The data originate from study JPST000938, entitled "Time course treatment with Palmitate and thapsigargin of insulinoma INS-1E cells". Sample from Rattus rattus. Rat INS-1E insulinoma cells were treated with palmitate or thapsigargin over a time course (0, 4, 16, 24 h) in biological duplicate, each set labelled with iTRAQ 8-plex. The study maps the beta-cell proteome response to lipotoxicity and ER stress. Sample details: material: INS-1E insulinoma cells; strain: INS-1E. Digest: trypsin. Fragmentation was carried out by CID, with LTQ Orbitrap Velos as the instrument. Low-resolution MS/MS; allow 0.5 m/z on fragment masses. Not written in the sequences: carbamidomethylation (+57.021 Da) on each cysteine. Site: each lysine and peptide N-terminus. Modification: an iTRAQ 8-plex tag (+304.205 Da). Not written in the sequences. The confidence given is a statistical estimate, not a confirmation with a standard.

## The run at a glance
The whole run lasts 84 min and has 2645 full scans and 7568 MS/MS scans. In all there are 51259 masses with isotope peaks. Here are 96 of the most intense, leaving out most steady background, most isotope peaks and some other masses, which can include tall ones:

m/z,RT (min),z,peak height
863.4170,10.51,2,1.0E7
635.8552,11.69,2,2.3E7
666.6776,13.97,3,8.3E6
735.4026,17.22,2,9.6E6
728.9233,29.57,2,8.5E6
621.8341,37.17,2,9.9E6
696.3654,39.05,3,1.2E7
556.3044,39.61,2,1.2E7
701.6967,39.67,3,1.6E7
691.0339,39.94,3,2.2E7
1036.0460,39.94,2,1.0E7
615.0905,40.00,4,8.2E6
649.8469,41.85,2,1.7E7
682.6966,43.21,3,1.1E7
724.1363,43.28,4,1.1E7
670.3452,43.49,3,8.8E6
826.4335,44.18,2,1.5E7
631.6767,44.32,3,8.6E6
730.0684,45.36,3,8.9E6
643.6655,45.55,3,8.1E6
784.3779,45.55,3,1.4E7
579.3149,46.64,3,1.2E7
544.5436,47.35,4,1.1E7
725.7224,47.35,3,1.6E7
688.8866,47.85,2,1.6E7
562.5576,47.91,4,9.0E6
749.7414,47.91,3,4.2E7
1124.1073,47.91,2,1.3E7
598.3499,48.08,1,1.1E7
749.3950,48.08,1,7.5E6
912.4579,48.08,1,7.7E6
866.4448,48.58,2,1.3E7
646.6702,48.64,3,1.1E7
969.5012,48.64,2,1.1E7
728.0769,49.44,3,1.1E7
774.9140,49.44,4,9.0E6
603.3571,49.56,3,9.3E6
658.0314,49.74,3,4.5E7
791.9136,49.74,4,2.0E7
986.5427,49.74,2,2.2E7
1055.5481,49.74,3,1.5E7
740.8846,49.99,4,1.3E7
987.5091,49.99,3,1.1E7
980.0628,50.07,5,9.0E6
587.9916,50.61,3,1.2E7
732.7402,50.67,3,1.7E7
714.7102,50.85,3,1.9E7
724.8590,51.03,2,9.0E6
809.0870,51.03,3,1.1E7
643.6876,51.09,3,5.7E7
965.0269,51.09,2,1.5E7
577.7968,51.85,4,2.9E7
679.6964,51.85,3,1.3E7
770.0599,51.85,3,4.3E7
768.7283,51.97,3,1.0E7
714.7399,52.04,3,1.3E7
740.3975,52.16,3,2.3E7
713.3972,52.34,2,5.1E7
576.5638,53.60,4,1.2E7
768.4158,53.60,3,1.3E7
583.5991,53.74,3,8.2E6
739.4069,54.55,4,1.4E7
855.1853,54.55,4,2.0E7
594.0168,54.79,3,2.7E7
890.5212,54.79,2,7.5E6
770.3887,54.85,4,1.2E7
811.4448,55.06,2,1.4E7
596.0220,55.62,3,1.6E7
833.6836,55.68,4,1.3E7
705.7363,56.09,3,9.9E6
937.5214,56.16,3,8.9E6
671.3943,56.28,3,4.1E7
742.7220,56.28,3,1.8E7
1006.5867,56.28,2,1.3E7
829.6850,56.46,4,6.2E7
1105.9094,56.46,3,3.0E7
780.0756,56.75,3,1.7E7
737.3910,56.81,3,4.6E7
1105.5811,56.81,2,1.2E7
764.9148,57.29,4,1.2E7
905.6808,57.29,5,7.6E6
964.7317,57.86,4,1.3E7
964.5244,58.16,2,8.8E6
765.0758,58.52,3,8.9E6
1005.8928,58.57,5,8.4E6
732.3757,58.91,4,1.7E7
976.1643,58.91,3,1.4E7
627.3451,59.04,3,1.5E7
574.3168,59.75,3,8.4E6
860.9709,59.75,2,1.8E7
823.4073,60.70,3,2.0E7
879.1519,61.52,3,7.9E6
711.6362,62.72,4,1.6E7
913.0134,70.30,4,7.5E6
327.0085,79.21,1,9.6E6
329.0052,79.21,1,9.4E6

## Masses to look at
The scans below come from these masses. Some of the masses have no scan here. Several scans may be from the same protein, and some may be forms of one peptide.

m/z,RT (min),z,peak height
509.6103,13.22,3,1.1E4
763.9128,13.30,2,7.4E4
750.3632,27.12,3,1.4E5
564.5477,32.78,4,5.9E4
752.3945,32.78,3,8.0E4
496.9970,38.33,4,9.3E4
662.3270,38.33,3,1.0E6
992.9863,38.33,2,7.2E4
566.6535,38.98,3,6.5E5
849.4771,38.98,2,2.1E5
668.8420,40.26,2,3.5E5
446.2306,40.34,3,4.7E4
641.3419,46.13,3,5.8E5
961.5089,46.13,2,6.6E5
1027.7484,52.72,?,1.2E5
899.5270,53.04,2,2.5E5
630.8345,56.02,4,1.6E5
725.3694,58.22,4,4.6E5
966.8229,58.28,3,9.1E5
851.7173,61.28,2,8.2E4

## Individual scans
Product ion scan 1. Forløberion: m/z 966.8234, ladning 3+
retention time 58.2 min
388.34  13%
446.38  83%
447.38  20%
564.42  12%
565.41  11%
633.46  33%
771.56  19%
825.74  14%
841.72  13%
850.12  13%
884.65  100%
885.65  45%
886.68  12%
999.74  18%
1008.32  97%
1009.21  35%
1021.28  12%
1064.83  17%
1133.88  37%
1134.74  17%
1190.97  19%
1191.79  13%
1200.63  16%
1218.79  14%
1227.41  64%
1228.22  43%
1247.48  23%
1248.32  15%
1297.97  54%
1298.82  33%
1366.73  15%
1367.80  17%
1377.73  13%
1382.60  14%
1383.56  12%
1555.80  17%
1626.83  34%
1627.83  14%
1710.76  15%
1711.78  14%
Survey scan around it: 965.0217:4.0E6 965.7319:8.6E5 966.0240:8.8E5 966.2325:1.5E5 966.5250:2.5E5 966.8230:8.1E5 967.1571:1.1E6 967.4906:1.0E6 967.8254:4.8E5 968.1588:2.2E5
Match: TLNPEFNERFEW[+31.9898]DLPLDGTLR
Assignment confidence: 0.40
Alternative assignments: n/a
From: Extended synaptotagmin-1 (Esyt1, A6KSE8, Rattus norvegicus), if the peptide is right
Interpreted peaks: 446.38 is y(4); 447.38 is y(4) iso1; 633.46 is b(3); 771.56 is y(7); 825.74 is y(13)²⁺; 841.72 is b(11)²⁺; 884.65 is y(8); 885.65 is y(8) iso1; 999.74 is y(9); 1008.32 is b(13)²⁺; 1064.83 is b(14)²⁺; 1133.88 is y(18)²⁺; 1190.97 is y(19)²⁺; 1227.41 is b(17)²⁺; 1247.48 is y(20)²⁺

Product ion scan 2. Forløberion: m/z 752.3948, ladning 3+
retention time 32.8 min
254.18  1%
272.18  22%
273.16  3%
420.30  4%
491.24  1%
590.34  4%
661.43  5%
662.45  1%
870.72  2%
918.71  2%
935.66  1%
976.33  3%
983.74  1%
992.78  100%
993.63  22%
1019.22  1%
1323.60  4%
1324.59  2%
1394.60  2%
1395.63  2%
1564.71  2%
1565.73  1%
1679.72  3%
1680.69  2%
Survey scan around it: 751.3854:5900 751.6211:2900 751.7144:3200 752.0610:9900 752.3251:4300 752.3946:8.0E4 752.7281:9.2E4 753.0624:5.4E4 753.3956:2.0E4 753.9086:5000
Match: DAVAPGEYKAEEDPR
Assignment confidence: 0.90
Alternative assignments: n/a
From: Membrane-associated phosphatidylinositol transfer protein 1 (Pitpnm1, Q5U2N3, Rattus norvegicus)
Interpreted peaks: 254.18 is y(2)-H2O; 272.18 is y(2); 420.30 is b(1); 491.24 is b(2); 590.34 is b(3); 661.43 is b(4); 662.45 is b(4) iso1; 992.78 is b(13)²⁺

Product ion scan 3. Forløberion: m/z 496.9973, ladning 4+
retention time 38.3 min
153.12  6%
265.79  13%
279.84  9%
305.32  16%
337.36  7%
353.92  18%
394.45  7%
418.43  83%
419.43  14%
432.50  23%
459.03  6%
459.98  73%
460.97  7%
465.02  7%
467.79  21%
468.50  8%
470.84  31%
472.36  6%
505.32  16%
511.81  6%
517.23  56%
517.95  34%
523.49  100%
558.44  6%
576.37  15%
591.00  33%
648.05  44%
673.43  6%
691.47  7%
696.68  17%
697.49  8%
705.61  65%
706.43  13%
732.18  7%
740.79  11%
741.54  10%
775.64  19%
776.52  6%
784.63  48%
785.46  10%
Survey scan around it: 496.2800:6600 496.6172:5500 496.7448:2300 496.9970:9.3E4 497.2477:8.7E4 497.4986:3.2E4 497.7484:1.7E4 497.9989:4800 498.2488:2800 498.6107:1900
Match: LSADNM[+15.9949]DPDFVERR
Assignment confidence: 0.99
Alternative assignments: n/a
From: Sorting nexin-4 (Snx4, A0A8I6AAD8, Rattus norvegicus)
Interpreted peaks: 353.92 is y(5)²⁺; 418.43 is b(1); 419.43 is b(1) iso1; 432.50 is y(10)³⁺; 459.98 is y(7)²⁺; 470.84 is y(11)³⁺; 505.32 is b(2); 517.23 is y(8)²⁺; 523.49 is y(13)³⁺; 558.44 is b(3)-H2O; 576.37 is b(3); 591.00 is y(9)²⁺; 648.05 is y(10)²⁺; 673.43 is b(4)-H2O; 691.47 is b(4); 705.61 is y(11)²⁺; 706.43 is y(5); 740.79 is y(12)²⁺; 784.63 is y(13)²⁺

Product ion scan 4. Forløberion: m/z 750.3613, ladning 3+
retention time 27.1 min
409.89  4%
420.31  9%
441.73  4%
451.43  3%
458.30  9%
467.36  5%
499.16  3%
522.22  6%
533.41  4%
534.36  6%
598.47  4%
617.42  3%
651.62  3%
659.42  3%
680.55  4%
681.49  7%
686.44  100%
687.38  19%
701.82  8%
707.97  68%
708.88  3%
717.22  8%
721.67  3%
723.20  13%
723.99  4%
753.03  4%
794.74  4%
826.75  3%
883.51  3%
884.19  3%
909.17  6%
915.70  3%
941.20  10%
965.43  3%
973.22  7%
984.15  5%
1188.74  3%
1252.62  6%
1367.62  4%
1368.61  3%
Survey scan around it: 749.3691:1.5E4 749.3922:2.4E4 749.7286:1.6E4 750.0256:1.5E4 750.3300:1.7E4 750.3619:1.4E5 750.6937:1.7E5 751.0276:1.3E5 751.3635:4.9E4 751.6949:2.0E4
Match: DIM[+15.9949]EGVTADDHMM[+31.9898]K
Assignment confidence: 0.20
Alternative assignments: DIM[+15.9949]EGVTADDHM[+31.9898]MK [0.20]
From: DBIRD complex subunit ZNF326 (Zfp326, A0ABK0LL74, Rattus norvegicus), if the peptide is right
Interpreted peaks (first sequence): 420.31 is b(1); 441.73 is y(4)²⁺; 451.43 is y(1); 533.41 is b(2); 680.55 is b(3); 753.03 is b(11)²⁺; 915.70 is y(13)²⁺; 965.43 is b(6); 1252.62 is b(9); 1367.62 is b(10); 1368.61 is b(10) iso1

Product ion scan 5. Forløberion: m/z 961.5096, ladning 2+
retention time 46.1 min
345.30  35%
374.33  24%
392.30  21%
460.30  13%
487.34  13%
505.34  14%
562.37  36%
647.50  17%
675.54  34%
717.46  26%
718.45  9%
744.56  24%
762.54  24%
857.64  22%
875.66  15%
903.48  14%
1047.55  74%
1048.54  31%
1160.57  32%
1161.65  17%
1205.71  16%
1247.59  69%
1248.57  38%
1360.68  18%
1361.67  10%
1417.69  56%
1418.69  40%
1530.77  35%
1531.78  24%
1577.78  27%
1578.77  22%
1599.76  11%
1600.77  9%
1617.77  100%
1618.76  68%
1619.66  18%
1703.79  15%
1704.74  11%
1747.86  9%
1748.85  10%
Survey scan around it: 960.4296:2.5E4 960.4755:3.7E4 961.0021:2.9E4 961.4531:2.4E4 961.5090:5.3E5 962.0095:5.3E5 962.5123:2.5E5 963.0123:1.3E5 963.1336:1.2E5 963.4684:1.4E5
Match: SLGLSLSGGEQEDAVR
Assignment confidence: 0.99
Alternative assignments: n/a
From: N-acetyl-D-glucosamine kinase (Nagk, P81799, Rattus norvegicus)
Interpreted peaks: 345.30 is y(3); 392.30 is b(1); 460.30 is y(4); 487.34 is b(2)-H2O; 505.34 is b(2); 562.37 is b(3); 647.50 is a(4); 675.54 is b(4); 717.46 is y(6); 718.45 is y(6) iso1; 744.56 is b(5)-H2O; 762.54 is b(5); 857.64 is b(6)-H2O; 875.66 is b(6); 903.48 is y(8); 1047.55 is y(10); 1048.54 is y(10) iso1; 1160.57 is y(11); 1161.65 is y(11) iso1; 1205.71 is b(10); 1247.59 is y(12); 1248.57 is y(12) iso1; 1360.68 is y(13); 1361.67 is y(13) iso1; 1417.69 is y(14); 1418.69 is y(14) iso1; 1530.77 is y(15); 1531.78 is y(15) iso1; 1577.78 is b(13); 1578.77 is b(13) iso1; 1747.86 is b(15); 1748.85 is b(15) iso1

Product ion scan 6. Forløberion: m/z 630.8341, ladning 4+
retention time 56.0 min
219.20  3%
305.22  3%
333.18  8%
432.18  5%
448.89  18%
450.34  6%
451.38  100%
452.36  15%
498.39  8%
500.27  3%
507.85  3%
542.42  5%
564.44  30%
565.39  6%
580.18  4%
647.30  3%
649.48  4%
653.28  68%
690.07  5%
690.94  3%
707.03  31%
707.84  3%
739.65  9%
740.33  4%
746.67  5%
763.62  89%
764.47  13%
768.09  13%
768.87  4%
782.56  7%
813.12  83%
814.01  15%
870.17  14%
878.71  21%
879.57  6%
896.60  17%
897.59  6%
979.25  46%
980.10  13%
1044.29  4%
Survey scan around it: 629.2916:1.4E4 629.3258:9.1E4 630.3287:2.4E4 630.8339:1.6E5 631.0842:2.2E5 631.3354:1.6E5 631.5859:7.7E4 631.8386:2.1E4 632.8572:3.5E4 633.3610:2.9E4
Match: EYTAGREADDIVNW[+31.9898]LK
Assignment confidence: 0.90
Alternative assignments: n/a
From: Protein disulfide-isomerase (P4hb, P04785, Rattus norvegicus)
Interpreted peaks: 448.89 is y(4)²⁺; 451.38 is y(1); 452.36 is y(1) iso1; 498.39 is y(5)²⁺; 564.44 is y(2); 565.39 is y(2) iso1; 649.48 is b(9)²⁺; 707.03 is b(10)²⁺; 763.62 is b(11)²⁺; 782.56 is y(3); 813.12 is b(12)²⁺; 870.17 is b(13)²⁺; 878.71 is y(4)-H2O; 896.60 is y(4); 897.59 is y(4) iso1; 979.25 is b(14)²⁺; 1044.29 is y(15)²⁺

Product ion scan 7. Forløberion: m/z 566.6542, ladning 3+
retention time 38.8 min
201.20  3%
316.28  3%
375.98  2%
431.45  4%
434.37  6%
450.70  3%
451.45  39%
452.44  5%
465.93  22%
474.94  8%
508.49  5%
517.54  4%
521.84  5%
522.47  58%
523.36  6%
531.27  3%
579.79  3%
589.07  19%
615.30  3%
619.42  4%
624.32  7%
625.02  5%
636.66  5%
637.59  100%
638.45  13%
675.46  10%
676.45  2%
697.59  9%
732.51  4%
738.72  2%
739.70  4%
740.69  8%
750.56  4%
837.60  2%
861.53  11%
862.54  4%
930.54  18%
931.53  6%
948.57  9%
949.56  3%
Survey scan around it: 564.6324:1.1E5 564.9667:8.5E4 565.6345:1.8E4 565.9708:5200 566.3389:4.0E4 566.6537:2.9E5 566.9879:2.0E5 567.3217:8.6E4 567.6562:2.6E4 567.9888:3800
Match: EQLGESIDAK
Assignment confidence: 0.99
Alternative assignments: n/a
From: Nucleolar RNA helicase 2 (Ddx21, Q3B8Q1, Rattus norvegicus)
Interpreted peaks: 375.98 is y(4)²⁺; 431.45 is b(5)²⁺; 451.45 is y(1); 452.44 is y(1) iso1; 465.93 is b(6)-H2O²⁺; 474.94 is b(6)²⁺ or y(6)-H2O²⁺; 522.47 is y(2); 523.36 is y(2) iso1; 589.07 is b(8)²⁺; 619.42 is y(3)-H2O; 637.59 is y(3); 638.45 is y(3) iso1; 675.46 is b(3); 676.45 is b(3) iso1; 750.56 is y(4); 837.60 is y(5); 861.53 is b(5); 862.54 is b(5) iso1; 930.54 is b(6)-H2O; 948.57 is b(6); 949.56 is b(6) iso1

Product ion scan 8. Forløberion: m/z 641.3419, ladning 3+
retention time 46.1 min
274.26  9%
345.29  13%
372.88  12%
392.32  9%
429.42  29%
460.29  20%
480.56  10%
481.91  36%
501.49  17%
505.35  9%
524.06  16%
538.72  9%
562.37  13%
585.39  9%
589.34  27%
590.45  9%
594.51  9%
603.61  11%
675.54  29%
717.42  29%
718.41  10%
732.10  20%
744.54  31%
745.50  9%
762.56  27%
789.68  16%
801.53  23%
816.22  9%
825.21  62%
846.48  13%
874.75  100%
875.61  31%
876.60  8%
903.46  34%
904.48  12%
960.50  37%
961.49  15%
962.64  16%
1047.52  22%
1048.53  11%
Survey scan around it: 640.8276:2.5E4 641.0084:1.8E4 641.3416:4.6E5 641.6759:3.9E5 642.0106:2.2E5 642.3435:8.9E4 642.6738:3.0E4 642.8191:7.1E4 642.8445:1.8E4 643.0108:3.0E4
The same neutral mass as scan 5, in a different charge state and at about the same time. Recurring here: scan 5's b(3), b(4), b(5), y(3), y(4), y(6), y(8) and y(10).
Match: SLGLSLSGGEQEDAVR
Assignment confidence: 0.99
Alternative assignments: n/a
From: N-acetyl-D-glucosamine kinase (Nagk, P81799, Rattus norvegicus)
Interpreted peaks: 274.26 is y(2); 345.29 is y(3); 392.32 is b(1); 460.29 is y(4); 481.91 is b(7)²⁺; 501.49 is b(8)-H2O²⁺; 505.35 is b(2); 538.72 is b(9)²⁺; 562.37 is b(3); 589.34 is y(5); 590.45 is y(5) iso1; 594.51 is b(10)-H2O²⁺; 603.61 is b(10)²⁺; 675.54 is b(4); 717.42 is y(6); 718.41 is y(6) iso1; 732.10 is b(12)²⁺; 744.54 is b(5)-H2O; 745.50 is b(5)-H2O iso1; 762.56 is b(5); 789.68 is b(13)²⁺; 825.21 is b(14)²⁺; 846.48 is y(7); 874.75 is b(15)²⁺; 903.46 is y(8); 904.48 is y(8) iso1; 960.50 is y(9); 961.49 is y(9) iso1; 962.64 is b(7); 1047.52 is y(10); 1048.53 is y(10) iso1

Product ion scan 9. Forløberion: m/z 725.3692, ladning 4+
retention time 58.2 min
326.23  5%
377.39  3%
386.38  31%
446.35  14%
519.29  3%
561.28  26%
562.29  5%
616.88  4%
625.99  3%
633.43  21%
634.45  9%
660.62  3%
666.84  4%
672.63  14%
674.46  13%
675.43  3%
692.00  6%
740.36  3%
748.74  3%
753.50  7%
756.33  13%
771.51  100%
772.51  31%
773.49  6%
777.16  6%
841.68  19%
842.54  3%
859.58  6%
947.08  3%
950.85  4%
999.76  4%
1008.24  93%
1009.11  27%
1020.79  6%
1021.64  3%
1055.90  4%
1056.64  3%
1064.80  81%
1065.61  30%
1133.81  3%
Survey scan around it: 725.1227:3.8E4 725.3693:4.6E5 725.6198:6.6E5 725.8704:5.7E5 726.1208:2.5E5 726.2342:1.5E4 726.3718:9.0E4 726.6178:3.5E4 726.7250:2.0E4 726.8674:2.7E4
Match: TLNPEFNERFEW[+31.9898]DLPLDGTLR
Assignment confidence: 0.85
Alternative assignments: n/a
From: Extended synaptotagmin-1 (Esyt1, A6KSE8, Rattus norvegicus)
Interpreted peaks: 386.38 is y(7)²⁺; 446.35 is y(4); 519.29 is b(2); 561.28 is y(5); 562.29 is y(5) iso1; 633.43 is b(3); 634.45 is b(3) iso1; 674.46 is y(6); 675.43 is y(6) iso1; 753.50 is y(7)-H2O; 756.33 is y(18)³⁺; 771.51 is y(7); 772.51 is y(7) iso1; 777.16 is b(10)²⁺; 841.68 is b(11)²⁺; 859.58 is b(5); 947.08 is y(15)²⁺; 1008.24 is b(13)²⁺; 1020.79 is y(16)²⁺; 1064.80 is b(14)²⁺; 1133.81 is y(18)²⁺

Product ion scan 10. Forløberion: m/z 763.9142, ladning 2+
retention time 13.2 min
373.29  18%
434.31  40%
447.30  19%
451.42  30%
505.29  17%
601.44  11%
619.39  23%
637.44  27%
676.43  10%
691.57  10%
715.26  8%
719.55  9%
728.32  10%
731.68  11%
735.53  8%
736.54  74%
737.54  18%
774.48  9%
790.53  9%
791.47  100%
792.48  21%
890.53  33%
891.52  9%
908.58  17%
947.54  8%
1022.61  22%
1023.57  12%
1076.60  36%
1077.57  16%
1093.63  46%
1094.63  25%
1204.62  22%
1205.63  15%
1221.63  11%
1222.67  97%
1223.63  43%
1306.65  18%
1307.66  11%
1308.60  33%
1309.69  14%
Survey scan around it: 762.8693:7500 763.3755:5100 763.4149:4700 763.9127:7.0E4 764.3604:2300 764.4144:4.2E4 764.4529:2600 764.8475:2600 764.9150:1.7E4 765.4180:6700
Match: EANGDVGEK
Assignment confidence: 0.99
Alternative assignments: n/a
From: Nucleolar RNA helicase 2 (Ddx21, Q3B8Q1, Rattus norvegicus)
Interpreted peaks: 434.31 is b(1); 451.42 is y(1); 505.29 is b(2); 601.44 is b(3)-H2O; 619.39 is b(3); 637.44 is y(3); 676.43 is b(4); 719.55 is y(4)-NH3; 736.54 is y(4); 737.54 is y(4) iso1; 774.48 is b(5)-NH3; 791.47 is b(5); 792.48 is b(5) iso1; 890.53 is b(6); 908.58 is y(6); 947.54 is b(7); 1022.61 is y(7); 1023.57 is y(7) iso1; 1076.60 is b(8); 1077.57 is b(8) iso1; 1093.63 is y(8); 1094.63 is y(8) iso1

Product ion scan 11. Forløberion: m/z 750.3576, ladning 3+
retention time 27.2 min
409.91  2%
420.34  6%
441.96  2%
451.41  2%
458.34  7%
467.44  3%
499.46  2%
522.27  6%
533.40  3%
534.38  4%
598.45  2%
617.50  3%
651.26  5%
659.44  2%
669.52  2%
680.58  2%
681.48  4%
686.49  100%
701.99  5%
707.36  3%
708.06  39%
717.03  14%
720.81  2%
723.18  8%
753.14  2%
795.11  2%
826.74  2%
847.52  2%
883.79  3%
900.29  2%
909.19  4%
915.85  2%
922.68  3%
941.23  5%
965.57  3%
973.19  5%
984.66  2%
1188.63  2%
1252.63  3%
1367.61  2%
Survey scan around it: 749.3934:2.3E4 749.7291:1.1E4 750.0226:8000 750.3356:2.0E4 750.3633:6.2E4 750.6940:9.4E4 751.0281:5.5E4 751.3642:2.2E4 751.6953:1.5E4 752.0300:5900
Match: DIM[+15.9949]EGVTADDHM[+31.9898]MK
Assignment confidence: 0.20
Alternative assignments: DIM[+15.9949]EGVTADDHMM[+31.9898]K [0.20]
From: DBIRD complex subunit ZNF326 (Zfp326, A0ABK0LL74, Rattus norvegicus), if the peptide is right
Interpreted peaks (first sequence): 420.34 is b(1); 451.41 is y(1); 499.46 is y(5)²⁺; 533.40 is b(2); 753.14 is b(11)²⁺; 965.57 is b(6); 1252.63 is b(9); 1367.61 is b(10)

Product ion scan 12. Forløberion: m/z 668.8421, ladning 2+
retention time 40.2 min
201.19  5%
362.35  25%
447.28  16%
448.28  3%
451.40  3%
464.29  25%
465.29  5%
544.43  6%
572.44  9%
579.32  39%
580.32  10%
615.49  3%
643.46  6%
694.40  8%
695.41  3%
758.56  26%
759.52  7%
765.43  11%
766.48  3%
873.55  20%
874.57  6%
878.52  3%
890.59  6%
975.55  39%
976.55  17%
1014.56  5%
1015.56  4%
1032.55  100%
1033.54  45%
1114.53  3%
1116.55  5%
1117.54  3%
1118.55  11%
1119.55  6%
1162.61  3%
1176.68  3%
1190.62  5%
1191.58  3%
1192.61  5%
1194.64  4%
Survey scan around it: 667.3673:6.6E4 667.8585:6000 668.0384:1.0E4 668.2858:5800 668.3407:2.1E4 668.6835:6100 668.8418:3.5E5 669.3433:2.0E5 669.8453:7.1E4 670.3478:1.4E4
Match: GPLADDW[+31.9898]AR
Assignment confidence: 0.90
Alternative assignments: n/a
From: Membrane-associated phosphatidylinositol transfer protein 1 (Pitpnm1, Q5U2N3, Rattus norvegicus)
Interpreted peaks: 362.35 is b(1); 447.28 is y(3)-NH3; 448.28 is y(3)-NH3 iso1; 464.29 is y(3); 465.29 is y(3) iso1; 544.43 is a(3); 572.44 is b(3); 579.32 is y(4); 580.32 is y(4) iso1; 615.49 is a(4); 643.46 is b(4); 694.40 is y(5); 695.41 is y(5) iso1; 758.56 is b(5); 759.52 is b(5) iso1; 765.43 is y(6); 766.48 is y(6) iso1; 873.55 is b(6); 874.57 is b(6) iso1; 878.52 is y(7); 975.55 is y(8); 976.55 is y(8) iso1; 1162.61 is b(8)

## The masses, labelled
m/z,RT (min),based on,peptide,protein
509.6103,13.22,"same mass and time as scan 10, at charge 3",EANGDVGEK,Ddx21
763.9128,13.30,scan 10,EANGDVGEK,Ddx21
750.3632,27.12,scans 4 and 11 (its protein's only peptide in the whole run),DIM[+15.9949]EGVTADDHM[+31.9898]MK (only a guess),"Zfp326, if the peptide is right (rests on one peptide)"
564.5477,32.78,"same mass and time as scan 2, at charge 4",DAVAPGEYKAEEDPR,Pitpnm1
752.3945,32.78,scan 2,DAVAPGEYKAEEDPR,Pitpnm1
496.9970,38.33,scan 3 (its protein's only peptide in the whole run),LSADNM[+15.9949]DPDFVERR,Snx4 (rests on one peptide)
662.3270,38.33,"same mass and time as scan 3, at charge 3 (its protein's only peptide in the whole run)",LSADNM[+15.9949]DPDFVERR,Snx4 (rests on one peptide)
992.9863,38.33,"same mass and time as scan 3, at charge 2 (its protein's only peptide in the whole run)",LSADNM[+15.9949]DPDFVERR,Snx4 (rests on one peptide)
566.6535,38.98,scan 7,EQLGESIDAK,Ddx21
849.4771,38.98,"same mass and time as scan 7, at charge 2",EQLGESIDAK,Ddx21
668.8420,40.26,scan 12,GPLADDW[+31.9898]AR,Pitpnm1
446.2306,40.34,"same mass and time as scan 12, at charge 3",GPLADDW[+31.9898]AR,Pitpnm1
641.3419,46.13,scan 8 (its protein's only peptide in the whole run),SLGLSLSGGEQEDAVR,Nagk (rests on one peptide)
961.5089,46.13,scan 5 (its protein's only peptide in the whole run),SLGLSLSGGEQEDAVR,Nagk (rests on one peptide)
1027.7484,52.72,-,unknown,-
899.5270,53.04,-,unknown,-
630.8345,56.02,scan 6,EYTAGREADDIVNW[+31.9898]LK,P4hb
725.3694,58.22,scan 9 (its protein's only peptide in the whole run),TLNPEFNERFEW[+31.9898]DLPLDGTLR,Esyt1 (rests on one peptide)
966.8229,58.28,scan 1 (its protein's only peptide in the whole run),TLNPEFNERFEW[+31.9898]DLPLDGTLR (only a guess),"Esyt1, if the peptide is right (rests on one peptide)"
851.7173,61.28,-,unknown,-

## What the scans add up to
- Scans 2 and 12: 2 peptides of Membrane-associated phosphatidylinositol transfer protein 1 (Pitpnm1, Q5U2N3, Rattus norvegicus). These scans cover residues 146-160 and 170-178 of its 1242 residues.
- Scans 7 and 10: 2 peptides of Nucleolar RNA helicase 2 (Ddx21, Q3B8Q1, Rattus norvegicus). These scans cover residues 136-144 and 655-664 of its 782 residues.